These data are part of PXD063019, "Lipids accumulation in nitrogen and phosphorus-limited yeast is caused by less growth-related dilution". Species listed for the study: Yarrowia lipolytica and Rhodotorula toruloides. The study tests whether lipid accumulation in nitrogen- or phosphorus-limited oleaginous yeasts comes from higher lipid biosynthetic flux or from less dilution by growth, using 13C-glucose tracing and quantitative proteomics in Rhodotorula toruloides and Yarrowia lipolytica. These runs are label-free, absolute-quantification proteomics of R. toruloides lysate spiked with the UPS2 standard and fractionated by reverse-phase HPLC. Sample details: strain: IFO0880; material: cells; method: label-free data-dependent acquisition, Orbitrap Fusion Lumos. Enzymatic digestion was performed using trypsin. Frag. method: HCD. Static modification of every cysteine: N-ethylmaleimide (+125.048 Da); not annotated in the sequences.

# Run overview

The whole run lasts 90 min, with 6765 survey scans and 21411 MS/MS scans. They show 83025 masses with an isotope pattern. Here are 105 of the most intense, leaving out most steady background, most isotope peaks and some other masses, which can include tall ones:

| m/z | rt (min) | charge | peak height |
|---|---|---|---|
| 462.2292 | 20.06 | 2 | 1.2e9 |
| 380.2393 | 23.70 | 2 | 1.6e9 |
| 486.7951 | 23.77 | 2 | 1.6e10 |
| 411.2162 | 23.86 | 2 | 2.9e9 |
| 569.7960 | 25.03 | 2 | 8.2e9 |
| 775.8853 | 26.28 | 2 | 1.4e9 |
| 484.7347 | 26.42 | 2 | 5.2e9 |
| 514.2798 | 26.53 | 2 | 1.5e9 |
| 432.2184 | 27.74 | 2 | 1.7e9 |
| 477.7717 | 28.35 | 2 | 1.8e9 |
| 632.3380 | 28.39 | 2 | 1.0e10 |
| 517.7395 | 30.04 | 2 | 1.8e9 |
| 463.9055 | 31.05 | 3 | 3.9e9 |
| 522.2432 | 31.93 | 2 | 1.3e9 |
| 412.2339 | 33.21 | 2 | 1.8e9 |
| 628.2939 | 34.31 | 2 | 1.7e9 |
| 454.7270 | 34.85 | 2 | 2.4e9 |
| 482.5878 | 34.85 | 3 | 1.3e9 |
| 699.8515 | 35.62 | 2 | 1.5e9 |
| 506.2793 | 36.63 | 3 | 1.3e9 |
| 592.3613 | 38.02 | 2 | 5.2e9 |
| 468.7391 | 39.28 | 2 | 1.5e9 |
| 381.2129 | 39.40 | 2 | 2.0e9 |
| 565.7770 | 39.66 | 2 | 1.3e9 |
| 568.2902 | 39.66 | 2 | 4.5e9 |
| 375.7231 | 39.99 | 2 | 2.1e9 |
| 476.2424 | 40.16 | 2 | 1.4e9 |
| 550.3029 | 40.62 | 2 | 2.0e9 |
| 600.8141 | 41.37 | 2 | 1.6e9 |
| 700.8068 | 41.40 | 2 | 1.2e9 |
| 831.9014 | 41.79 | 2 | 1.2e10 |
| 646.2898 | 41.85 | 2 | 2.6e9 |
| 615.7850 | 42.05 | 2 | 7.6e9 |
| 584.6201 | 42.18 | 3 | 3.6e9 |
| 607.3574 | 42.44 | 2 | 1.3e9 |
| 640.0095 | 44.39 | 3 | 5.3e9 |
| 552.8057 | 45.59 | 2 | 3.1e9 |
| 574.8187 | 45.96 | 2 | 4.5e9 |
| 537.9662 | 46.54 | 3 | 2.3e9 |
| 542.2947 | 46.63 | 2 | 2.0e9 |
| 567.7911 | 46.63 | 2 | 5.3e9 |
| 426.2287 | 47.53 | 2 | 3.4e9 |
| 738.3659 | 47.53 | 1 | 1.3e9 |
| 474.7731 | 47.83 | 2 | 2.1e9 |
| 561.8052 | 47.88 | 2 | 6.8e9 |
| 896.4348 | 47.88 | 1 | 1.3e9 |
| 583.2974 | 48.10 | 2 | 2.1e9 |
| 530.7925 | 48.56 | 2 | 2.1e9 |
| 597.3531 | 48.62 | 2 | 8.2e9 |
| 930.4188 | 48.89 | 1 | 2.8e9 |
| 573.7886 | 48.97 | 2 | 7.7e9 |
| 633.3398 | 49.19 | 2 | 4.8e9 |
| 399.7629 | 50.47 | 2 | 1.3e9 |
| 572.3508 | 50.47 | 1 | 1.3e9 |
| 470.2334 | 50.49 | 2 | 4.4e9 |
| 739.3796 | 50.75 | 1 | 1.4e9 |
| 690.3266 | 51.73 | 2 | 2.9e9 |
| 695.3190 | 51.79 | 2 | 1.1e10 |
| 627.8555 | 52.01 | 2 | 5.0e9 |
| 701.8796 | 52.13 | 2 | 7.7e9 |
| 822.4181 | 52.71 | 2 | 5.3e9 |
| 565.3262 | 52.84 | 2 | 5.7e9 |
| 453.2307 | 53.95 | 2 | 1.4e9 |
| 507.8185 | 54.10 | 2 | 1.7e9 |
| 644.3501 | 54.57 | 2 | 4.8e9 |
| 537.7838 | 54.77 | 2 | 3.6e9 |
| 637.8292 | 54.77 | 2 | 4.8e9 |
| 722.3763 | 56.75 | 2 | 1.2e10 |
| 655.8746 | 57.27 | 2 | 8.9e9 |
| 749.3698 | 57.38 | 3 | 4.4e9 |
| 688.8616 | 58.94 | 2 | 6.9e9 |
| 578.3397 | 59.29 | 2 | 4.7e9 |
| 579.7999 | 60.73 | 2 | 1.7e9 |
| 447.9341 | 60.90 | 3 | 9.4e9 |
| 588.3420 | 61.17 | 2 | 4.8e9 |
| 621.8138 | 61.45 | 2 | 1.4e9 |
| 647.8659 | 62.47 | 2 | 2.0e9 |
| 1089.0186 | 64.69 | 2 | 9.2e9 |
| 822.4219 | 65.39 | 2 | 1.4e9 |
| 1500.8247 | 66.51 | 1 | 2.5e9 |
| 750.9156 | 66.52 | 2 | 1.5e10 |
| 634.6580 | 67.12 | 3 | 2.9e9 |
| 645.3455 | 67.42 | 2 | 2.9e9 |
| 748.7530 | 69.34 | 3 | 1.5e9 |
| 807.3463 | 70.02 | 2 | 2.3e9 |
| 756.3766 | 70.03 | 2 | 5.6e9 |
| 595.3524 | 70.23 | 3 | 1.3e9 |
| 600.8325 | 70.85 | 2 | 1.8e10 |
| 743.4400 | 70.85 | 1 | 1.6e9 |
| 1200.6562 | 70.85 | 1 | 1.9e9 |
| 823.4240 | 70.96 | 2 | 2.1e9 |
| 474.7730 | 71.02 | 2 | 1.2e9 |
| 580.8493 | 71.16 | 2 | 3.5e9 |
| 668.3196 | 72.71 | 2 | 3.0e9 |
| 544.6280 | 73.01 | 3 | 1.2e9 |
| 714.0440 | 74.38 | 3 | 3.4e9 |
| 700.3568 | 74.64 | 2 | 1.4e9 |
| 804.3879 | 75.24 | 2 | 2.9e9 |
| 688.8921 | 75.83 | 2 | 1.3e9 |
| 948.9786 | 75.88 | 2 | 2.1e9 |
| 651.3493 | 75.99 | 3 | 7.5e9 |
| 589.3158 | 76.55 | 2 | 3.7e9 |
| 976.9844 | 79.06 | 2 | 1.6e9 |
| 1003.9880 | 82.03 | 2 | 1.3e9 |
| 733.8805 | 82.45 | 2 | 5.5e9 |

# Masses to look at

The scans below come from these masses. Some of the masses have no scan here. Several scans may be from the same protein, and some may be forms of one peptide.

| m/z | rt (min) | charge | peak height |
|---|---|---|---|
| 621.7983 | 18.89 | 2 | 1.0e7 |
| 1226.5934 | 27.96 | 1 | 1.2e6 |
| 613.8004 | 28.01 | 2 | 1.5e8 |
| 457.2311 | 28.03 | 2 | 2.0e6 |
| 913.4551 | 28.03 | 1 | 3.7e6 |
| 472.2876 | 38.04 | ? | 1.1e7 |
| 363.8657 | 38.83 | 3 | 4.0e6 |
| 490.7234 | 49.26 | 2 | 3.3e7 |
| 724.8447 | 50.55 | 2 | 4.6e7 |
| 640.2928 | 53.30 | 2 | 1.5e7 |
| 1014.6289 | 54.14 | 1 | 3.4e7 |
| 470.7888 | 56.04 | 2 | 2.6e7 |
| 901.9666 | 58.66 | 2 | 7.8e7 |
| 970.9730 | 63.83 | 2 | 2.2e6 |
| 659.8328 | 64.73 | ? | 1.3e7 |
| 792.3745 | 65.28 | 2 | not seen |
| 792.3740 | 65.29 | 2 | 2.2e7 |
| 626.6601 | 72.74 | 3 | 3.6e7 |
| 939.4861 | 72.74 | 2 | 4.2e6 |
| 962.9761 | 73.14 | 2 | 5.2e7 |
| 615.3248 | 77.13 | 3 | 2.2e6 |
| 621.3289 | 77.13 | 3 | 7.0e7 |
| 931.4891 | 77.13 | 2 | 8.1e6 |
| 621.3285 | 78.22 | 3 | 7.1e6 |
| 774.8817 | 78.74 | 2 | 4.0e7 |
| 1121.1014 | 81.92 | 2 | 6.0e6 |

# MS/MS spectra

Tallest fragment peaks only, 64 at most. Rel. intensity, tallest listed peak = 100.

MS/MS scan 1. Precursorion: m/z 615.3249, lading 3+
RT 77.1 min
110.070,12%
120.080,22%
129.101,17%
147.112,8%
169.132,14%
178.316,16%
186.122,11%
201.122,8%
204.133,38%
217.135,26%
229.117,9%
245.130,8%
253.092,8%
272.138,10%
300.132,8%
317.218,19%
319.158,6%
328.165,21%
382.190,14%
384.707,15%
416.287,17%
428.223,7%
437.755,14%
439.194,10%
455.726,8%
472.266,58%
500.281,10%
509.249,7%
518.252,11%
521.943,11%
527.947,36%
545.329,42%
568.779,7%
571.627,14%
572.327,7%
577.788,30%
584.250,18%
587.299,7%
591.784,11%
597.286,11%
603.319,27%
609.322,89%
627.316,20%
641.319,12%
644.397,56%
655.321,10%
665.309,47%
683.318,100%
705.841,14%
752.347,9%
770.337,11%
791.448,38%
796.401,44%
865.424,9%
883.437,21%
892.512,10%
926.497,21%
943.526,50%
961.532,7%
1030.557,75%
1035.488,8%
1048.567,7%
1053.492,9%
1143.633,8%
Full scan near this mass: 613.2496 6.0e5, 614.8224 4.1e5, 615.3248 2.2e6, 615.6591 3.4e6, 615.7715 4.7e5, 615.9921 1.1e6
Assignment: LMHDSVLSS[Dehydrated]TFVEVIGK
Certainty: 65%
Competing matches: LMHDSVLSST[Dehydrated]FVEVIGK (confidence 25%)
From: DNA replication factor A subunit Ssb3 (FGENESH: predicted gene_1.217, A0A061AG45)
Explained peaks, taking the likeliest candidate: 110.070 is immonium H | 120.080 is immonium F | 129.101 is y1-H2O | 147.112 is y1 | 186.122 is y2-H2O | 201.122 is internal LS | 204.133 is y2 | 217.135 is a2 | 229.117 is internal VE | 245.130 is b2 | 253.092 is internal HD | 317.218 is y3 | 382.190 is b3 | 416.287 is y4 | 437.755 is y8-H2O++ | 439.194 is internal HDSV | 472.266 is y9-H2O++ | 518.252 is b10-H2O++ | 545.329 is y5 | 572.327 is y11-H2O++ | 584.250 is b5 | 591.784 is b11-H2O++ | 609.322 is precursor-H2O+++ | 641.319 is b12-H2O++ | 644.397 is y6 | 655.321 is a6 | 665.309 is b6-H2O | 683.318 is b6 | 705.841 is b13-H2O++ | 796.401 is b7 | 865.424 is b8-H2O | 883.437 is b8 | 892.512 is y8 | 943.526 is y9-H2O | 961.532 is y9 | 1030.557 is y10-H2O | 1035.488 is b10-H2O | 1048.567 is y10 | 1053.492 is b10 | 1143.633 is y11-H2O

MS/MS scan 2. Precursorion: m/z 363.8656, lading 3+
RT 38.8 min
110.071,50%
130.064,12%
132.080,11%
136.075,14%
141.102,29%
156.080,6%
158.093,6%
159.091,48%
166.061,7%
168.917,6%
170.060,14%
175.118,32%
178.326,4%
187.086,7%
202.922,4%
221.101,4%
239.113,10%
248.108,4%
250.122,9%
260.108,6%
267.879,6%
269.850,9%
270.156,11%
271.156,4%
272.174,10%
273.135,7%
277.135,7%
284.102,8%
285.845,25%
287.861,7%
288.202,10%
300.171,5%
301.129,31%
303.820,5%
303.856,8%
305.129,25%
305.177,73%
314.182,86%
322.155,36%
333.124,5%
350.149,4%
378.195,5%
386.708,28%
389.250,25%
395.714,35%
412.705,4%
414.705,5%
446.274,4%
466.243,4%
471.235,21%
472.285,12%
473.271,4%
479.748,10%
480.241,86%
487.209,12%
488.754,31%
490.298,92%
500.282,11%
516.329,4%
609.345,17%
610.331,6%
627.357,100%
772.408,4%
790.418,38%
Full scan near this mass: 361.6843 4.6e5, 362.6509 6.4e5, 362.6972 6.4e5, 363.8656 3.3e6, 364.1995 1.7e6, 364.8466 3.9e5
Assignment: IWYHTTLR
Certainty: 99%
Competing matches: none
From: BY PROTMAP: gi|472585892|gb|EMS23434.1| Heat shock factor (HSF)-type transcription factor [Rhodosporidium toruloides NP11] gi|647395709|emb|CDR37350.1| RHTO0S02e13784g1_1 [Rhodosporidium toruloides] (FGENESH: predicted gene_5.91, A0A0K3CDQ5)
Explained peaks: 110.071 is immonium H | 136.075 is immonium Y | 158.093 is y1-NH3 | 159.091 is immonium W | 175.118 is y1 | 221.101 is internal HT-H2O | 239.113 is internal HT | 272.174 is a2 | 273.135 is internal YH-CO | 288.202 is y2 | 300.171 is b2 | 301.129 is internal YH | 305.177 is y5-H2O++ | 314.182 is y5++ | 322.155 is internal WY-CO | 350.149 is internal WY | 386.708 is y6-H2O++ | 389.250 is y3 | 395.714 is y6++ | 472.285 is y4-H2O | 473.271 is y4-NH3 | 479.748 is y7-H2O++ | 480.241 is y7-NH3++ | 487.209 is internal WYH | 488.754 is y7++ | 490.298 is y4 | 609.345 is y5-H2O | 610.331 is y5-NH3 | 627.357 is y5 | 772.408 is y6-H2O | 790.418 is y6

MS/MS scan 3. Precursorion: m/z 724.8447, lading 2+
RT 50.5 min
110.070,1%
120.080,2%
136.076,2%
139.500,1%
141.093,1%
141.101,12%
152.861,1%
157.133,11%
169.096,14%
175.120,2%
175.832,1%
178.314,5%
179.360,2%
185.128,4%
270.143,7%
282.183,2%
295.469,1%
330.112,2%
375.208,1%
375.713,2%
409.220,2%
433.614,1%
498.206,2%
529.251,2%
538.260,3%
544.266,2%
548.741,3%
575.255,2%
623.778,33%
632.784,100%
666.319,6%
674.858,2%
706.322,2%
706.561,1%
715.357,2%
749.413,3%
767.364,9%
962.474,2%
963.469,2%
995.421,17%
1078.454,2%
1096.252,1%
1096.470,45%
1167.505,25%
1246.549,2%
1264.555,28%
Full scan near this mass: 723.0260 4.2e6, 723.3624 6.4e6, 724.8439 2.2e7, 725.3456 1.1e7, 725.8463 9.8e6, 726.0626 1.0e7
Assignment: ALPATCTQESFR
Certainty: 99%
Competing matches: none
From: RHTO0S17e00364g1_1 (RHTO0S_17e00364g, A0A061BK35)
Explained peaks: 120.080 is immonium F | 141.101 is internal PA-CO | 157.133 is a2 | 169.096 is internal PA | 175.120 is y1 | 185.128 is b2 | 270.143 is internal PAT | 282.183 is b3 | 330.112 is internal TC | 409.220 is y3 | 538.260 is y4 | 548.741 is y8++ | 575.255 is y9-H2O++ | 623.778 is y10-H2O++ | 632.784 is y10++ | 666.319 is y5 | 767.364 is y6 | 995.421 is y7 | 1078.454 is y8-H2O | 1096.470 is y8 | 1167.505 is y9 | 1246.549 is y10-H2O | 1264.555 is y10

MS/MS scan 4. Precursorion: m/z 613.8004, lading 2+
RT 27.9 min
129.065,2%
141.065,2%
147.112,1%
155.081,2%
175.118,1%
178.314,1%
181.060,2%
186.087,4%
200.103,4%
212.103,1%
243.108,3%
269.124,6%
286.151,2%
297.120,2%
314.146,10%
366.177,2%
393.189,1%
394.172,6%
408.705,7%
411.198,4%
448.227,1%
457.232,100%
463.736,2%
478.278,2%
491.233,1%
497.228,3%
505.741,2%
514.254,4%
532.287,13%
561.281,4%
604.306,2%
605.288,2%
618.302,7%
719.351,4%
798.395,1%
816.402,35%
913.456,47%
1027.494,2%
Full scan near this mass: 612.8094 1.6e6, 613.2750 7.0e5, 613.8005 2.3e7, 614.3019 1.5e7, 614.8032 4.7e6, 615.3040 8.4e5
Assignment: AGANPPTGPASMR
Certainty: 99%
Competing matches: none
From: RHTO0S17e00364g1_1 (RHTO0S_17e00364g, A0A061BK35)
Explained peaks: 129.065 is b2 | 155.081 is internal GP | 175.118 is y1 | 186.087 is internal AN | 200.103 is b3 | 212.103 is internal NP | 243.108 is internal GAN | 286.151 is a4 | 297.120 is b4-NH3 | 314.146 is b4 | 393.189 is y3 | 394.172 is b5-NH3 | 408.705 is y8++ | 411.198 is b5 | 448.227 is y9-H2O++ | 457.232 is y9++ | 505.741 is y10-NH3++ | 514.254 is y10++ | 561.281 is y5 | 605.288 is precursor-NH3++ | 618.302 is y6 | 719.351 is y7 | 798.395 is y8-H2O | 816.402 is y8 | 913.456 is y9 | 1027.494 is y10

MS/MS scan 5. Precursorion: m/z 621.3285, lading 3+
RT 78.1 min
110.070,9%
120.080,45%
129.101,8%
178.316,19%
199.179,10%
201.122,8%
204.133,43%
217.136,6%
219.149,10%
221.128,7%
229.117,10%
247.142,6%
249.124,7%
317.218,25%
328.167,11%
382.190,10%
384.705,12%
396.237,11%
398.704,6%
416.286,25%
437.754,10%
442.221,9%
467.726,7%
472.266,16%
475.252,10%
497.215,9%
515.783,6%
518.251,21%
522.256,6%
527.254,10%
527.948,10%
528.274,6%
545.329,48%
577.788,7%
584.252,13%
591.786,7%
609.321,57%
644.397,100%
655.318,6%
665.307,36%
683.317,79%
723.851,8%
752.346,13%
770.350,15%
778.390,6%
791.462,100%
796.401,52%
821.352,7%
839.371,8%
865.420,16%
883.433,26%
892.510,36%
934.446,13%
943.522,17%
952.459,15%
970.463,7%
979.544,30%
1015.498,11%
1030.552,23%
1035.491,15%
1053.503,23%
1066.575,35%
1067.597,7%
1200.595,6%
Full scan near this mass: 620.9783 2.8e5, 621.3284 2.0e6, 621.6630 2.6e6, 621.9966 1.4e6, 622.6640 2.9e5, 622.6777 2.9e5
Assignment: LMHDSVLSSTFVEVIGK
Certainty: 99%
Competing matches: none
From: DNA replication factor A subunit Ssb3 (FGENESH: predicted gene_1.217, A0A061AG45)
Explained peaks: 110.070 is immonium H | 120.080 is immonium F | 129.101 is y1-H2O | 201.122 is internal LS | 204.133 is y2 | 217.136 is a2 | 219.149 is internal FV-CO | 221.128 is internal TF-CO | 229.117 is internal VE | 247.142 is internal FV | 249.124 is internal TF | 317.218 is y3 | 382.190 is b3 | 396.237 is y7++ | 398.704 is b7++ | 416.286 is y4 | 437.754 is y8-H2O++ | 442.221 is b8++ | 475.252 is internal FVEV | 497.215 is b4 | 527.254 is b10-H2O++ | 545.329 is y5 | 584.252 is b5 | 644.397 is y6 | 655.318 is a6 | 665.307 is b6-H2O | 683.317 is b6 | 723.851 is b13++ | 778.390 is b7-H2O | 791.462 is y7 | 796.401 is b7 | 865.420 is b8-H2O | 883.433 is b8 | 892.510 is y8 | 952.459 is b9-H2O | 970.463 is b9 | 979.544 is y9 | 1053.503 is b10-H2O | 1066.575 is y10

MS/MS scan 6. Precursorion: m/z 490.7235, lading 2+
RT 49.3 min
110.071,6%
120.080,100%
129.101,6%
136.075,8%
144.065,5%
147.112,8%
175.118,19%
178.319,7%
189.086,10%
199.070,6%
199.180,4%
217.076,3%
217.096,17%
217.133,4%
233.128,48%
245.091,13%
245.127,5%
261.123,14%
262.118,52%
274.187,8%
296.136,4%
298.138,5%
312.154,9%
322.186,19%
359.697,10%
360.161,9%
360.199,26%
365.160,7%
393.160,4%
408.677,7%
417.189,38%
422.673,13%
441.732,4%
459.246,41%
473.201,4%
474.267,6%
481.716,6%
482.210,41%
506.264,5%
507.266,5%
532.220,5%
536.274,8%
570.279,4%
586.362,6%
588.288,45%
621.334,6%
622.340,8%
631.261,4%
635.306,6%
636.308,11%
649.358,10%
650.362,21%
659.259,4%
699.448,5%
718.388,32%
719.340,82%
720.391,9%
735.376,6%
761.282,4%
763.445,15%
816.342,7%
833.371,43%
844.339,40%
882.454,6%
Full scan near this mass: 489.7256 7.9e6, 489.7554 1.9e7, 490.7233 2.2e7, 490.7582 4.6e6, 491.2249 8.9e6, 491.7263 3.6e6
Assignment: unknown

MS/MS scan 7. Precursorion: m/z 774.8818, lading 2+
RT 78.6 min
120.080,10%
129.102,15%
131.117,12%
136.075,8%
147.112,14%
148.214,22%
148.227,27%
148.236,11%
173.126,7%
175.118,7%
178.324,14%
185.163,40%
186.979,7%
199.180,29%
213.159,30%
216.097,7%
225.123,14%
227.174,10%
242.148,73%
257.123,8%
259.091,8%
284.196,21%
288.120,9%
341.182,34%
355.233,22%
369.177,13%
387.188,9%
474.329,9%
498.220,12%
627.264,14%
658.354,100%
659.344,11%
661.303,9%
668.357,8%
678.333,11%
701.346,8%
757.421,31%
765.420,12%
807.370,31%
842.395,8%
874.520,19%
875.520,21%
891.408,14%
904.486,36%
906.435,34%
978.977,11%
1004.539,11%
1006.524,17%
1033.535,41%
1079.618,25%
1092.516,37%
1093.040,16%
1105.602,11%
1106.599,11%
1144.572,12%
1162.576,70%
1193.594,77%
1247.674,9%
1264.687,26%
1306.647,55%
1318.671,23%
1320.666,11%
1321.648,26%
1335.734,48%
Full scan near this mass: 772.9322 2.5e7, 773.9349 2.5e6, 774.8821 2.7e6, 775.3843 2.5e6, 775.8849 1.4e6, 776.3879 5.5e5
Assignment: ETGVEEFVPEWVK
Certainty: 99%
Competing matches: none
From: BY PROTMAP: gi|472588502|gb|EMS25974.1| tRNA-dihydrouridine synthase 2 [Rhodosporidium toruloides NP11] gi|647396294|emb|CDR38331.1| RHTO0S03e08328g1_1 [Rhodosporidium toruloides] (FGENESH: predicted gene_1.523, A0A0K3C7M5)
Explained peaks: 120.080 is immonium F | 129.102 is y1-H2O | 147.112 is y1 | 288.120 is b3 | 369.177 is b4-H2O | 387.188 is b4 | 498.220 is b5-H2O | 627.264 is b6-H2O | 658.354 is y5 | 701.346 is y12-H2O++ | 757.421 is y6 | 891.408 is b8 | 904.486 is y7 | 1033.535 is y8 | 1144.572 is y9-H2O | 1162.576 is y9 | 1318.671 is y11
Looks chimeric with: IVAANGFADTITLIK, 2+, precursor 773.94. Ions: 213.159 is b2 | 284.196 is b3 | 355.233 is b4 | 474.329 is y4 | 874.520 is y8

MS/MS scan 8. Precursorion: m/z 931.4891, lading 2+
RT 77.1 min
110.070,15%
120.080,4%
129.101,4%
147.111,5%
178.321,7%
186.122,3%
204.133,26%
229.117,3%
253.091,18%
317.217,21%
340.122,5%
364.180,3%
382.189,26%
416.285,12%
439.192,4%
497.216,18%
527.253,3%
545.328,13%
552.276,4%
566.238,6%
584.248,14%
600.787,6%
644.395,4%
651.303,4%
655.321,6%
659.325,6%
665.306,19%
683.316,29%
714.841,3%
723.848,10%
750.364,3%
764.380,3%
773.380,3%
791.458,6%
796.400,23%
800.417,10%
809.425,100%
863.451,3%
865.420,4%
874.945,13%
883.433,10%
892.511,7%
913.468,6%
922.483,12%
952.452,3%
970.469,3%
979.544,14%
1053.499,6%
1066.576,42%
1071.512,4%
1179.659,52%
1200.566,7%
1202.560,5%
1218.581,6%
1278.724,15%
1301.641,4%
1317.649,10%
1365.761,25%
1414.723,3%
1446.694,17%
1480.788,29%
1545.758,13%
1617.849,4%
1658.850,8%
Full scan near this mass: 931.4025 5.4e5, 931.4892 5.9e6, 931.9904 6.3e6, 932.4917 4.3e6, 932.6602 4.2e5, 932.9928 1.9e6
Same neutral mass as scan 5, in a different charge state. Recurring here: that scan's y3, y4, y5, y6, y7, y8, y9 and y10.
Assignment: LMHDSVLSSTFVEVIGK
Certainty: 99%
Competing matches: none
From: DNA replication factor A subunit Ssb3 (FGENESH: predicted gene_1.217, A0A061AG45)
Explained peaks: 110.070 is immonium H | 120.080 is immonium F | 129.101 is y1-H2O | 147.111 is y1 | 186.122 is y2-H2O | 204.133 is y2 | 229.117 is internal VE | 253.091 is internal HD | 317.217 is y3 | 340.122 is internal HDS | 364.180 is b3-H2O | 382.189 is b3 | 416.285 is y4 | 439.192 is internal HDSV | 497.216 is b4 | 527.253 is b10-H2O++ | 545.328 is y5 | 566.238 is b5-H2O | 584.248 is b5 | 600.787 is b11-H2O++ | 644.395 is y6 | 655.321 is a6 | 659.325 is b12++ | 665.306 is b6-H2O | 683.316 is b6 | 714.841 is b13-H2O++ | 723.848 is b13++ | 764.380 is b14-H2O++ | 773.380 is b14++ | 791.458 is y7 | 796.400 is b7 | 800.417 is y15-H2O++ | 809.425 is y15++ | 865.420 is b8-H2O | 874.945 is y16++ | 883.433 is b8 | 892.511 is y8 | 922.483 is precursor-H2O++ | 952.452 is b9-H2O | 970.469 is b9 | 979.544 is y9 | 1053.499 is b10-H2O | 1066.576 is y10 | 1071.512 is b10 | 1179.659 is y11 | 1200.566 is b11-H2O | 1218.581 is b11 | 1278.724 is y12 | 1317.649 is b12 | 1365.761 is y13 | 1446.694 is b13 | 1480.788 is y14 | 1545.758 is b14 | 1617.849 is y15 | 1658.850 is b15

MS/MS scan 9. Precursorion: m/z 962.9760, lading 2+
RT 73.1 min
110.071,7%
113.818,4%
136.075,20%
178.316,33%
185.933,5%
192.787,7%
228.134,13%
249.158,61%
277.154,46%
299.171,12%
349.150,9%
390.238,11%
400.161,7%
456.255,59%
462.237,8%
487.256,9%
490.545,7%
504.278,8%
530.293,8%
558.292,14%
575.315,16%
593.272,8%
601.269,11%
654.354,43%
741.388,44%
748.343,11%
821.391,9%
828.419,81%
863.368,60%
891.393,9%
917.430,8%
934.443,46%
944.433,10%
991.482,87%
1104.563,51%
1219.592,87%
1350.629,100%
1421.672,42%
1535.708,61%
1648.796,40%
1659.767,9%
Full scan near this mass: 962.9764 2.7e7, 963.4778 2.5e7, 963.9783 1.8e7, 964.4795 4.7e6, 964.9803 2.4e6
Assignment: YILNAMDLYSSPTPPSR
Certainty: 99%
Competing matches: none
From: BY PROTMAP: gi|472588502|gb|EMS25974.1| tRNA-dihydrouridine synthase 2 [Rhodosporidium toruloides NP11] gi|647396294|emb|CDR38331.1| RHTO0S03e08328g1_1 [Rhodosporidium toruloides] (FGENESH: predicted gene_1.523, A0A0K3C7M5)
Explained peaks: 136.075 is immonium Y | 228.134 is internal LN | 249.158 is a2 | 277.154 is b2 | 299.171 is internal LNA | 390.238 is b3 | 456.255 is y4 | 487.256 is b4-NH3 | 504.278 is b4 | 558.292 is b5-NH3 | 575.315 is b5 | 654.354 is y6 | 741.388 is y7 | 821.391 is b7 | 828.419 is y8 | 991.482 is y9 | 1104.563 is y10 | 1219.592 is y11 | 1350.629 is y12 | 1421.672 is y13 | 1535.708 is y14 | 1648.796 is y15

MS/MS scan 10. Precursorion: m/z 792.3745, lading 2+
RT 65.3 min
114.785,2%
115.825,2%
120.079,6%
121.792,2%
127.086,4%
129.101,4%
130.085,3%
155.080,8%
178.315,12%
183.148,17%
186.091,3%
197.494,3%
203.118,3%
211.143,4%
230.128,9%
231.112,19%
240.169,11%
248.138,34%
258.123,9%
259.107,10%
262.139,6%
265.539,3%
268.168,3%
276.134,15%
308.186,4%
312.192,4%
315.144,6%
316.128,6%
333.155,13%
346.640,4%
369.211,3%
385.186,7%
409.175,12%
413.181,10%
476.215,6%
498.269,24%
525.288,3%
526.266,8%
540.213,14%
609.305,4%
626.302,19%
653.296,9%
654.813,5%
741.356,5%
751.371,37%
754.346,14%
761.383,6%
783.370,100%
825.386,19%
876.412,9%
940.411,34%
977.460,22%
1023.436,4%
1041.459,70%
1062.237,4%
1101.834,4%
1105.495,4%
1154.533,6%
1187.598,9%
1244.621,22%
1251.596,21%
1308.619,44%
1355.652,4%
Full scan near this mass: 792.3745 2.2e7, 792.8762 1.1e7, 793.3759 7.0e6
Assignment: QFGPITDATLMM[Oxidation]DK
Certainty: 95%
Competing matches: none
From: RHTO0S17e00364g1_1 (RHTO0S_17e00364g, A0A061BK35)
Explained peaks: 120.079 is immonium F | 127.086 is internal GP-CO | 129.101 is y1-H2O | 130.085 is y1-NH3 | 155.080 is internal GP | 183.148 is internal PI-CO | 211.143 is internal PI | 248.138 is a2 | 258.123 is b2-H2O | 259.107 is b2-NH3 | 262.139 is y2 | 268.168 is internal GPI | 276.134 is b2 | 312.192 is internal PIT | 315.144 is b3-H2O | 316.128 is b3-NH3 | 333.155 is b3 | 369.211 is internal GPIT | 409.175 is y3 | 413.181 is b4-NH3 | 476.215 is y4-CH4SO | 525.288 is b5-H2O | 526.266 is b5-NH3 | 540.213 is y4 | 626.302 is y11++ | 653.296 is y5 | 654.813 is y12++ | 741.356 is b7-H2O | 754.346 is y6 | 761.383 is y7-CH4SO | 783.370 is precursor-H2O++ | 825.386 is y7 | 876.412 is y8-CH4SO | 940.411 is y8 | 977.460 is y9-CH4SO | 1023.436 is y9-H2O | 1041.459 is y9 | 1154.533 is y10 | 1187.598 is y11-CH4SO | 1244.621 is y12-CH4SO | 1251.596 is y11 | 1308.619 is y12

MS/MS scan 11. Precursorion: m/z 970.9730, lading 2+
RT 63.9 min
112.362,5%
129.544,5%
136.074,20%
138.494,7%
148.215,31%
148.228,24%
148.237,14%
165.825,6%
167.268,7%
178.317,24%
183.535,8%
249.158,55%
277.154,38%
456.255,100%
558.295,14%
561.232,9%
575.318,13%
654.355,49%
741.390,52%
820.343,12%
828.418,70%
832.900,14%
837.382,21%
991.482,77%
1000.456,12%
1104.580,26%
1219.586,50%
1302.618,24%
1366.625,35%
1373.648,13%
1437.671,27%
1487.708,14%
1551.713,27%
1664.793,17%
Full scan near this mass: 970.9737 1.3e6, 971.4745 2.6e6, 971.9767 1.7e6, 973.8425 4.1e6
Against scan 9, this peptide measures about 15.99 Da heavier. Recurring here: that scan's b5, y4, y6, y7, y8, y9, y10 and y11. Moved by the same mass: scan 9's b7 to 837.382, y12 to 1366.625, y13 to 1437.671, y14 to 1551.713, y15 to 1664.793.
Assignment: YILNAM[Oxidation]DLYSSPTPPSR
Certainty: 99%
Competing matches: none
From: BY PROTMAP: gi|472588502|gb|EMS25974.1| tRNA-dihydrouridine synthase 2 [Rhodosporidium toruloides NP11] gi|647396294|emb|CDR38331.1| RHTO0S03e08328g1_1 [Rhodosporidium toruloides] (FGENESH: predicted gene_1.523, A0A0K3C7M5)
Explained peaks: 136.074 is immonium Y | 249.158 is a2 | 277.154 is b2 | 456.255 is y4 | 558.295 is b5-NH3 | 575.318 is b5 | 654.355 is y6 | 741.390 is y7 | 820.343 is b7-NH3 | 828.418 is y8 | 832.900 is y15++ | 837.382 is b7 | 991.482 is y9 | 1104.580 is y10 | 1219.586 is y11 | 1366.625 is y12 | 1437.671 is y13 | 1487.708 is y14-CH4SO | 1551.713 is y14 | 1664.793 is y15

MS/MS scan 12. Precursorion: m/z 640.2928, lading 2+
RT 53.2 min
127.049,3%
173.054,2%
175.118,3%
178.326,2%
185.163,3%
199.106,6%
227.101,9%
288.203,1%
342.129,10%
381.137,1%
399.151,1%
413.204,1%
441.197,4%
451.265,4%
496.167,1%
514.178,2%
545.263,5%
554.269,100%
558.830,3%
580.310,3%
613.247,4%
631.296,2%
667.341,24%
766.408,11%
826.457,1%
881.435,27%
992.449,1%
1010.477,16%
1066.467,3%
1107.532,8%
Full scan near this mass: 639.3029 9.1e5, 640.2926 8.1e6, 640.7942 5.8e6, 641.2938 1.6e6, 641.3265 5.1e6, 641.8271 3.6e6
Assignment: GDPEDVSEYLR
Certainty: 99%
Competing matches: none
From: BY PROTMAP: gi|472585892|gb|EMS23434.1| Heat shock factor (HSF)-type transcription factor [Rhodosporidium toruloides NP11] gi|647395709|emb|CDR37350.1| RHTO0S02e13784g1_1 [Rhodosporidium toruloides] (FGENESH: predicted gene_5.91, A0A0K3CDQ5)
Explained peaks: 173.054 is b2 | 175.118 is y1 | 199.106 is internal PE-CO | 227.101 is internal PE | 288.203 is y2 | 342.129 is internal DPE | 381.137 is b4-H2O | 399.151 is b4 | 441.197 is internal PEDV | 451.265 is y3 | 496.167 is b5-H2O | 514.178 is b5 | 545.263 is y9-H2O++ | 554.269 is y9++ | 580.310 is y4 | 613.247 is b6 | 667.341 is y5 | 766.408 is y6 | 881.435 is y7 | 1010.477 is y8 | 1107.532 is y9

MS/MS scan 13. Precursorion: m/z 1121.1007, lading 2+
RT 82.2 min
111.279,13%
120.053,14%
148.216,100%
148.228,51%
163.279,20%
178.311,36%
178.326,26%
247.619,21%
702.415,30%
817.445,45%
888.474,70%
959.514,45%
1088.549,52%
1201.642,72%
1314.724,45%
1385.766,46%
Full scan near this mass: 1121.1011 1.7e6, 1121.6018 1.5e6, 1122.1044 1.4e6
Assignment: VISLDAEQALLEAADGAQVTVK
Certainty: 90%
Competing matches: none
From: DNA replication factor A subunit Ssb3 (FGENESH: predicted gene_1.217, A0A061AG45)
Explained peaks: 702.415 is y7 | 817.445 is y8 | 888.474 is y9 | 959.514 is y10 | 1088.549 is y11 | 1201.642 is y12 | 1314.724 is y13 | 1385.766 is y14

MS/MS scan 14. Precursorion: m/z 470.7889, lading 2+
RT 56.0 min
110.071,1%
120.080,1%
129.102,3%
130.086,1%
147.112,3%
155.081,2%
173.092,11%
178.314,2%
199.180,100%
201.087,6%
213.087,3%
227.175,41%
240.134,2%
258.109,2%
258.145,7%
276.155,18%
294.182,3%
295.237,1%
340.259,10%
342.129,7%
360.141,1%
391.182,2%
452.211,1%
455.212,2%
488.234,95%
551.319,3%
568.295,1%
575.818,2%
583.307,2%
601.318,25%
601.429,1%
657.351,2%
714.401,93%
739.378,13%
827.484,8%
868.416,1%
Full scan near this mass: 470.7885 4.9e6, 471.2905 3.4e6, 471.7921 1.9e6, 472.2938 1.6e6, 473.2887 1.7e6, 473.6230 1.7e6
Assignment: LIIIPDEK
Certainty: 99%
Competing matches: none
From: BY PROTMAP: gi|472585892|gb|EMS23434.1| Heat shock factor (HSF)-type transcription factor [Rhodosporidium toruloides NP11] gi|647395709|emb|CDR37350.1| RHTO0S02e13784g1_1 [Rhodosporidium toruloides] (FGENESH: predicted gene_5.91, A0A0K3CDQ5)
Explained peaks: 129.102 is y1-H2O | 130.086 is y1-NH3 | 147.112 is y1 | 199.180 is a2 | 213.087 is internal PD | 227.175 is b2 | 258.145 is y2-H2O | 276.155 is y2 | 340.259 is b3 | 342.129 is internal PDE | 391.182 is y3 | 455.212 is internal IPDE | 488.234 is y4 | 583.307 is y5-H2O | 601.318 is y5 | 714.401 is y6 | 827.484 is y7

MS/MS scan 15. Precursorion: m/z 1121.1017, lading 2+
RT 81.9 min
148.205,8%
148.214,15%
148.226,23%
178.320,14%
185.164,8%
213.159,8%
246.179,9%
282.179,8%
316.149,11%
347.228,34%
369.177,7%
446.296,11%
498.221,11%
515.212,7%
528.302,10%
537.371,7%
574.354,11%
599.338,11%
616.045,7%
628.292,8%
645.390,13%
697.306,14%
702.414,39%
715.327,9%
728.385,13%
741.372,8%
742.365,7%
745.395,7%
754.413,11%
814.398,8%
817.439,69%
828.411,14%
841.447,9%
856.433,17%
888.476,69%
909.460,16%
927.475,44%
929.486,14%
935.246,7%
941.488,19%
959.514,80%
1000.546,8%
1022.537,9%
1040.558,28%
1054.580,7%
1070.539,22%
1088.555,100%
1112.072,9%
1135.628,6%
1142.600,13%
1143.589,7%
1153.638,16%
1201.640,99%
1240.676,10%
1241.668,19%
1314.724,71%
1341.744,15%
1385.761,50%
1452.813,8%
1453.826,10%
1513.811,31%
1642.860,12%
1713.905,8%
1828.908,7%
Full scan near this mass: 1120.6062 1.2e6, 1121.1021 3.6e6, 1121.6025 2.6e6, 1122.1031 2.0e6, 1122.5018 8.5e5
Same precursor as scan 13 and at about the same time. Recurring here: that scan's y7, y8, y9, y10, y11, y12, y13 and y14.
Assignment: VISLDAEQALLEAADGAQVTVK
Certainty: 99%
Competing matches: none
From: DNA replication factor A subunit Ssb3 (FGENESH: predicted gene_1.217, A0A061AG45)
Explained peaks: 185.164 is a2 | 213.159 is b2 | 246.179 is y2 | 282.179 is b3-H2O | 316.149 is internal SLD | 347.228 is y3 | 446.296 is y4 | 528.302 is b5 | 574.354 is y5 | 599.338 is b6 | 645.390 is y6 | 702.414 is y7 | 728.385 is b7 | 817.439 is y8 | 856.433 is b8 | 888.476 is y9 | 909.460 is b9-H2O | 927.475 is b9 | 959.514 is y10 | 1040.558 is b10 | 1070.539 is y11-H2O | 1088.555 is y11 | 1135.628 is b11-H2O | 1153.638 is b11 | 1201.640 is y12 | 1314.724 is y13 | 1385.761 is y14 | 1513.811 is y15 | 1642.860 is y16 | 1713.905 is y17

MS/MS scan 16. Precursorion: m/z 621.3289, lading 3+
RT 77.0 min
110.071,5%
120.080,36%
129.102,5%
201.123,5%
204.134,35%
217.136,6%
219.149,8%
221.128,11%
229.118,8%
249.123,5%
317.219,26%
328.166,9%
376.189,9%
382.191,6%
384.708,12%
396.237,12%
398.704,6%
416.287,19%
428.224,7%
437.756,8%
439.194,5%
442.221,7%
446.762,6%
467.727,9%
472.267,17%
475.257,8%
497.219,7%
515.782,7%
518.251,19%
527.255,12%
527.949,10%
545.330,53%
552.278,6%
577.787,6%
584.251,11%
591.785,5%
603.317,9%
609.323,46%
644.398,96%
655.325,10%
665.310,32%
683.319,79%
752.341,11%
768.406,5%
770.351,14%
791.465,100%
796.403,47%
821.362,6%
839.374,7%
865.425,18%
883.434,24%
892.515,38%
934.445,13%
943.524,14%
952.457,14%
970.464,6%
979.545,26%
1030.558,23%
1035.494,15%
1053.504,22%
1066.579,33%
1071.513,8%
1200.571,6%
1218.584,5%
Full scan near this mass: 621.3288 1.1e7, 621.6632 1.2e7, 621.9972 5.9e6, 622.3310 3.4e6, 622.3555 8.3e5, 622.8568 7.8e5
Same precursor as scan 5. The peaks in common include scan 5's y4, y5, y6, y7, y7++, y8, y9 and y10.
Assignment: LMHDSVLSSTFVEVIGK
Certainty: 99%
Competing matches: none
From: DNA replication factor A subunit Ssb3 (FGENESH: predicted gene_1.217, A0A061AG45)
Explained peaks: 110.071 is immonium H | 120.080 is immonium F | 129.102 is y1-H2O | 201.123 is internal LS | 204.134 is y2 | 217.136 is a2 | 221.128 is internal TF-CO | 229.118 is internal VE | 249.123 is internal TF | 317.219 is y3 | 376.189 is internal FVE | 382.191 is b3 | 396.237 is y7++ | 398.704 is b7++ | 416.287 is y4 | 437.756 is y8-H2O++ | 439.194 is internal HDSV | 442.221 is b8++ | 446.762 is y8++ | 475.257 is internal FVEV | 497.219 is b4 | 527.255 is b10-H2O++ | 545.330 is y5 | 584.251 is b5 | 644.398 is y6 | 655.325 is a6 | 665.310 is b6-H2O | 683.319 is b6 | 768.406 is a7 | 791.465 is y7 | 796.403 is b7 | 865.425 is b8-H2O | 883.434 is b8 | 892.515 is y8 | 952.457 is b9-H2O | 970.464 is b9 | 979.545 is y9 | 1053.504 is b10-H2O | 1066.579 is y10 | 1071.513 is b10 | 1200.571 is b11-H2O | 1218.584 is b11

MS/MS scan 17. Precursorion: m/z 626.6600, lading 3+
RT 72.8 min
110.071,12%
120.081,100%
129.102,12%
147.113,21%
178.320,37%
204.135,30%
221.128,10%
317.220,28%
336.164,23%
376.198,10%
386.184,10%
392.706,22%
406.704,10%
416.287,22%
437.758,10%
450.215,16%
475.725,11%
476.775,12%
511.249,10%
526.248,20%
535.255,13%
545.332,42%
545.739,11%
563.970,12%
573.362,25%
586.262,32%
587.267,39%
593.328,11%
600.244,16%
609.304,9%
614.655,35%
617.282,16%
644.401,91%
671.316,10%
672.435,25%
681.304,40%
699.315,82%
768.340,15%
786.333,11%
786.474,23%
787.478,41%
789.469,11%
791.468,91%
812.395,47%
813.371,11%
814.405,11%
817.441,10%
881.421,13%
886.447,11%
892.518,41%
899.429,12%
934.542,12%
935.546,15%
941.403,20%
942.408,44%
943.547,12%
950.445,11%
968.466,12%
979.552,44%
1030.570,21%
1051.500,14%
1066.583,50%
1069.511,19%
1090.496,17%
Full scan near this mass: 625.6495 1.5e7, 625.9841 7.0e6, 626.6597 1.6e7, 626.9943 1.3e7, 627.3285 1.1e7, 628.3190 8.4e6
Relative to scan 16, the neutral mass is about 15.99 Da heavier. The peaks in common include that scan's y3, y4, y5, y6, y7, y8, y9 and y10. Moved by the same mass, divided by the ion's charge: that scan's b5 to 600.244, b6 to 699.315, b7 to 812.395, b7++ to 406.704, b8 to 899.429.
Assignment: LM[Oxidation]HDSVLSSTFVEVIGK
Certainty: 99%
Competing matches: none
From: DNA replication factor A subunit Ssb3 (FGENESH: predicted gene_1.217, A0A061AG45)
Explained peaks: 110.071 is immonium H | 120.081 is immonium F | 129.102 is y1-H2O | 147.113 is y1 | 204.135 is y2 | 317.220 is y3 | 406.704 is b7++ | 416.287 is y4 | 437.758 is y8-H2O++ | 450.215 is b8++ | 535.255 is b10-H2O++ | 545.332 is y5 | 600.244 is b5 | 644.401 is y6 | 671.316 is a6 | 681.304 is b6-H2O | 699.315 is b6 | 791.468 is y7 | 812.395 is b7 | 881.421 is b8-H2O | 892.518 is y8 | 899.429 is b8 | 979.552 is y9 | 1066.583 is y10 | 1069.511 is b10-H2O
Looks chimeric with: TFHEAPEEFNVEALIK, 3+, precursor 625.32. Ions: 386.184 is b3 | 573.362 is y5 | 586.262 is b5 | 672.435 is y6 | 786.474 is y7 | 941.403 is b8

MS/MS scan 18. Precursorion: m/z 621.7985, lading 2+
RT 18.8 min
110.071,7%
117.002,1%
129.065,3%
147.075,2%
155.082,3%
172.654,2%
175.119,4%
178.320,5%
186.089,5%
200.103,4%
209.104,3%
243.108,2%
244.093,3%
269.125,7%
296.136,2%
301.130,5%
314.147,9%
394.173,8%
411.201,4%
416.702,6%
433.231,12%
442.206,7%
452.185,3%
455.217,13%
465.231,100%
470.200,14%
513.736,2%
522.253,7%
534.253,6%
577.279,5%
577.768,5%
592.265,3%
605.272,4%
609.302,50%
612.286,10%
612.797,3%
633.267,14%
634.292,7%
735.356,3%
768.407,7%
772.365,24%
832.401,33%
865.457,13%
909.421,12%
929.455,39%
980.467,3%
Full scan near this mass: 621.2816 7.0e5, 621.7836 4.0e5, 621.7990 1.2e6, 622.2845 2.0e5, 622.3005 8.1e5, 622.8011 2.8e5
Against scan 4, the neutral mass is about 16.00 Da heavier. Shared peaks include scan 4's b2, b3, b4, b5 and y1. Shifted by that mass, divided by the ion's charge: that scan's y5 to 577.279, y7 to 735.356, y8 to 832.401, y8++ to 416.702, y9 to 929.455.
Assignment: AGANPPTGPASM[Oxidation]R
Certainty: 99%
Competing matches: none
From: RHTO0S17e00364g1_1 (RHTO0S_17e00364g, A0A061BK35)
Explained peaks: 129.065 is b2 | 155.082 is internal GP | 175.119 is y1 | 186.089 is internal AN | 200.103 is b3 | 243.108 is internal GAN | 296.136 is b4-H2O | 314.147 is b4 | 394.173 is b5-NH3 | 411.201 is b5 | 416.702 is y8++ | 433.231 is y9-CH4SO++ | 465.231 is y9++ | 513.736 is y10-NH3++ | 522.253 is y10++ | 577.279 is y5 | 577.768 is y12-NH3++ | 609.302 is b7 | 612.797 is precursor-H2O++ | 735.356 is y7 | 768.407 is y8-CH4SO | 832.401 is y8 | 865.457 is y9-CH4SO | 929.455 is y9
Looks chimeric with: SSSAHYPSYSR, 2+, precursor 621.28. Ions: 470.200 is b5 | 633.267 is b6 | 772.365 is y6 | 909.421 is y7 | 980.467 is y8

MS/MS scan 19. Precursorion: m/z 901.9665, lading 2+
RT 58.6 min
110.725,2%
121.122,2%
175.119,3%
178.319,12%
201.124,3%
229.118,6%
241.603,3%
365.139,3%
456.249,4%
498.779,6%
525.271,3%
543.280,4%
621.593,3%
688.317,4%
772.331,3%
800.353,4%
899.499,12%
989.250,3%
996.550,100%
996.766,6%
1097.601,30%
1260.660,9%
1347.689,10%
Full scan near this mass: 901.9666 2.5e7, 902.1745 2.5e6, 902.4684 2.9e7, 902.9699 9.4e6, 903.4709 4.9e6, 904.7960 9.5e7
Assignment: DIINSYTPPPQTSLTR
Certainty: 90%
Competing matches: none
From: Translation initiation factor eIF2B subunit delta (AAT19DRAFT_15840, A0A2T0A500)
Explained peaks: 175.119 is y1 | 201.124 is a2 | 229.118 is b2 | 456.249 is b4 | 498.779 is y9++ | 525.271 is b5-H2O | 543.280 is b5 | 899.499 is y8 | 996.550 is y9 | 1097.601 is y10 | 1260.660 is y11 | 1347.689 is y12

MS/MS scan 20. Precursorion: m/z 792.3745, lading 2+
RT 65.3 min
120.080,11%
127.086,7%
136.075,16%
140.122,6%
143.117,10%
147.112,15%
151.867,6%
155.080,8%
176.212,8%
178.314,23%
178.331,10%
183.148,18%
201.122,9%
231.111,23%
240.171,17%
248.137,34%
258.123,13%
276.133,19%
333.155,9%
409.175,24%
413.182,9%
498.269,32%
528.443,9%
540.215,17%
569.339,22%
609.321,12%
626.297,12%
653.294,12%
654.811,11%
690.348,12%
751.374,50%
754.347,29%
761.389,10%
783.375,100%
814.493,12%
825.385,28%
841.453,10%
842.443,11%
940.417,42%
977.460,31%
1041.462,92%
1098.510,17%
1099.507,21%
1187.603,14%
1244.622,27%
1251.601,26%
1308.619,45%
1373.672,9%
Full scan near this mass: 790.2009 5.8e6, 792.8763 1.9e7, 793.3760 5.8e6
The same precursor as scan 10 and at about the same time. Recurring here: that scan's y6, y7, y8, y9, y11, y11++, y12 and y12++.
Assignment: QFGPITDATLMM[Oxidation]DK
Certainty: 95%
Competing matches: none
From: RHTO0S17e00364g1_1 (RHTO0S_17e00364g, A0A061BK35)
Explained peaks: 120.080 is immonium F | 127.086 is internal GP-CO | 147.112 is y1 | 155.080 is internal GP | 248.137 is a2 | 258.123 is b2-H2O | 276.133 is b2 | 333.155 is b3 | 409.175 is y3 | 413.182 is b4-NH3 | 540.215 is y4 | 626.297 is y11++ | 653.294 is y5 | 654.811 is y12++ | 690.348 is y6-CH4SO | 754.347 is y6 | 761.389 is y7-CH4SO | 783.375 is precursor-H2O++ | 825.385 is y7 | 940.417 is y8 | 977.460 is y9-CH4SO | 1041.462 is y9 | 1187.603 is y11-CH4SO | 1244.622 is y12-CH4SO | 1251.601 is y11 | 1308.619 is y12

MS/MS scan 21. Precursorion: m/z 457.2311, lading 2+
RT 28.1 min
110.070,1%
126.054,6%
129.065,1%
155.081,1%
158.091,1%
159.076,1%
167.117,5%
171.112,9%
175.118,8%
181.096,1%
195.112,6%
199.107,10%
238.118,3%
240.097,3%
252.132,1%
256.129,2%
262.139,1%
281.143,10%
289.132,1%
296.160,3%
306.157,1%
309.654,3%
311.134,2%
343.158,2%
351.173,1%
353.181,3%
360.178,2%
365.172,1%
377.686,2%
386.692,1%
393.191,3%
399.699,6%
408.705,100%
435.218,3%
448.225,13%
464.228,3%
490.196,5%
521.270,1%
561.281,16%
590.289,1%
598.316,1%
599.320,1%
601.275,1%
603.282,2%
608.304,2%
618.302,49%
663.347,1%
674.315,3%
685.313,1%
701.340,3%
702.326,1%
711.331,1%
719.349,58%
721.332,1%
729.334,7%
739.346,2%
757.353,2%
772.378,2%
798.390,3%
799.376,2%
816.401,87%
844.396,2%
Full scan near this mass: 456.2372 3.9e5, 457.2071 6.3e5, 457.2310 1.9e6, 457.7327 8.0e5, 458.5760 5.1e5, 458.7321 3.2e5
Compared with scan 4, this peptide measures about 313.14 Da lighter. The two peak together, so the shorter may have broken off the longer in the ion source. Shared peaks include that scan's y1, y3, y5, y6, y7, y8 and y8++.
Assignment: PPTGPASMR
Certainty: 99%
Competing matches: none
From: RHTO0S17e00364g1_1 (RHTO0S_17e00364g, A0A061BK35)
Explained peaks: 155.081 is internal GP | 158.091 is y1-NH3 | 159.076 is internal TG | 167.117 is a2 | 171.112 is internal PT-CO | 175.118 is y1 | 181.096 is internal PT-H2O | 195.112 is b2 | 199.107 is internal PT | 238.118 is internal PTG-H2O | 256.129 is internal PTG | 281.143 is y5++ | 289.132 is y2-NH3 | 296.160 is b3 | 306.157 is y2 | 309.654 is y6++ | 351.173 is y7-H2O++ | 353.181 is b4 | 360.178 is y7++ | 393.191 is y3 | 399.699 is y8-H2O++ | 408.705 is y8++ | 448.225 is precursor-H2O++ | 464.228 is y4 | 521.270 is b6 | 561.281 is y5 | 590.289 is b7-H2O | 601.275 is y6-NH3 | 608.304 is b7 | 618.302 is y6 | 701.340 is y7-H2O | 702.326 is y7-NH3 | 719.349 is y7 | 721.332 is b8-H2O | 739.346 is b8 | 798.390 is y8-H2O | 799.376 is y8-NH3 | 816.401 is y8

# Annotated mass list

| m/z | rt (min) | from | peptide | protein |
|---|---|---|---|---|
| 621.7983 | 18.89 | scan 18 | AGANPPTGPASM[Oxidation]R | RHTO0S17e00364g1_1 (A0A061BK35) |
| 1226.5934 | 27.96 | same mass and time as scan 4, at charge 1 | AGANPPTGPASMR | RHTO0S17e00364g1_1 (A0A061BK35) |
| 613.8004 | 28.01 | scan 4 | AGANPPTGPASMR | RHTO0S17e00364g1_1 (A0A061BK35) |
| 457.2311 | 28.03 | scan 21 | PPTGPASMR | RHTO0S17e00364g1_1 (A0A061BK35) |
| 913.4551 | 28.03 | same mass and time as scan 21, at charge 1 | PPTGPASMR | RHTO0S17e00364g1_1 (A0A061BK35) |
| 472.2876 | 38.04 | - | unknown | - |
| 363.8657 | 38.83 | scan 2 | IWYHTTLR | BY PROTMAP: gi|472585892|gb|EMS23434.1| Heat shock factor (HSF)-type transcription factor [Rhodosporidium toruloides NP11] gi|647395709|emb|CDR37350.1| RHTO0S02e13784g1_1 [Rhodosporidium toruloides] (A0A0K3CDQ5) |
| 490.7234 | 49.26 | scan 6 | unknown | - |
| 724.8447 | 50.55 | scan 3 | ALPATCTQESFR | RHTO0S17e00364g1_1 (A0A061BK35) |
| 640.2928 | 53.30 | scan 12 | GDPEDVSEYLR | BY PROTMAP: gi|472585892|gb|EMS23434.1| Heat shock factor (HSF)-type transcription factor [Rhodosporidium toruloides NP11] gi|647395709|emb|CDR37350.1| RHTO0S02e13784g1_1 [Rhodosporidium toruloides] (A0A0K3CDQ5) |
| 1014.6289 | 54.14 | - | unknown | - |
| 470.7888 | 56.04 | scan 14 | LIIIPDEK | BY PROTMAP: gi|472585892|gb|EMS23434.1| Heat shock factor (HSF)-type transcription factor [Rhodosporidium toruloides NP11] gi|647395709|emb|CDR37350.1| RHTO0S02e13784g1_1 [Rhodosporidium toruloides] (A0A0K3CDQ5) |
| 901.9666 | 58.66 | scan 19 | DIINSYTPPPQTSLTR | Translation initiation factor eIF2B subunit delta (A0A2T0A500) |
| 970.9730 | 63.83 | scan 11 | YILNAM[Oxidation]DLYSSPTPPSR | BY PROTMAP: gi|472588502|gb|EMS25974.1| tRNA-dihydrouridine synthase 2 [Rhodosporidium toruloides NP11] gi|647396294|emb|CDR38331.1| RHTO0S03e08328g1_1 [Rhodosporidium toruloides] (A0A0K3C7M5) |
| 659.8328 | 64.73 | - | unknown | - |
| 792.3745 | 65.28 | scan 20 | QFGPITDATLMM[Oxidation]DK | RHTO0S17e00364g1_1 (A0A061BK35) |
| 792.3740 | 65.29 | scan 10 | QFGPITDATLMM[Oxidation]DK | RHTO0S17e00364g1_1 (A0A061BK35) |
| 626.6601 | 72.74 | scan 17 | LM[Oxidation]HDSVLSSTFVEVIGK | DNA replication factor A subunit Ssb3 (A0A061AG45) |
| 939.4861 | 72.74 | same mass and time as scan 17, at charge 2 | LM[Oxidation]HDSVLSSTFVEVIGK | DNA replication factor A subunit Ssb3 (A0A061AG45) |
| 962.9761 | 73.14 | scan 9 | YILNAMDLYSSPTPPSR | BY PROTMAP: gi|472588502|gb|EMS25974.1| tRNA-dihydrouridine synthase 2 [Rhodosporidium toruloides NP11] gi|647396294|emb|CDR38331.1| RHTO0S03e08328g1_1 [Rhodosporidium toruloides] (A0A0K3C7M5) |
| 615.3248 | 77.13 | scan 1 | LMHDSVLSS[Dehydrated]TFVEVIGK (site uncertain) | DNA replication factor A subunit Ssb3 (A0A061AG45) |
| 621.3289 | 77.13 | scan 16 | LMHDSVLSSTFVEVIGK | DNA replication factor A subunit Ssb3 (A0A061AG45) |
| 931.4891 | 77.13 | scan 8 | LMHDSVLSSTFVEVIGK | DNA replication factor A subunit Ssb3 (A0A061AG45) |
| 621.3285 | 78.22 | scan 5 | LMHDSVLSSTFVEVIGK | DNA replication factor A subunit Ssb3 (A0A061AG45) |
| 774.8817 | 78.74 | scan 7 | ETGVEEFVPEWVK | BY PROTMAP: gi|472588502|gb|EMS25974.1| tRNA-dihydrouridine synthase 2 [Rhodosporidium toruloides NP11] gi|647396294|emb|CDR38331.1| RHTO0S03e08328g1_1 [Rhodosporidium toruloides] (A0A0K3C7M5) |
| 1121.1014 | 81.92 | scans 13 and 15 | VISLDAEQALLEAADGAQVTVK | DNA replication factor A subunit Ssb3 (A0A061AG45) |

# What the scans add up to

- Scans 1, 5, 8, 13, 15, 16 and 17: 2 peptides of DNA replication factor A subunit Ssb3 (FGENESH: predicted gene_1.217, A0A061AG45). These scans cover residues 28-66 of its 108 residues.
- Scans 2, 12 and 14: 3 peptides of BY PROTMAP: gi|472585892|gb|EMS23434.1| Heat shock factor (HSF)-type transcription factor [Rhodosporidium toruloides NP11] gi|647395709|emb|CDR37350.1| RHTO0S02e13784g1_1 [Rhodosporidium toruloides] (FGENESH: predicted gene_5.91, A0A0K3CDQ5). These scans cover residues 387-397, 404-411 and 465-472 of its 1345 residues.
- Scans 3, 4, 10, 18, 20 and 21: 4 peptides of RHTO0S17e00364g1_1 (RHTO0S_17e00364g, A0A061BK35). These scans cover residues 210-221, 226-239 and 477-489 of its 511 residues.
- Scans 7, 9 and 11: 2 peptides of BY PROTMAP: gi|472588502|gb|EMS25974.1| tRNA-dihydrouridine synthase 2 [Rhodosporidium toruloides NP11] gi|647396294|emb|CDR38331.1| RHTO0S03e08328g1_1 [Rhodosporidium toruloides] (FGENESH: predicted gene_1.523, A0A0K3C7M5). These scans cover residues 413-429 and 464-476 of its 488 residues.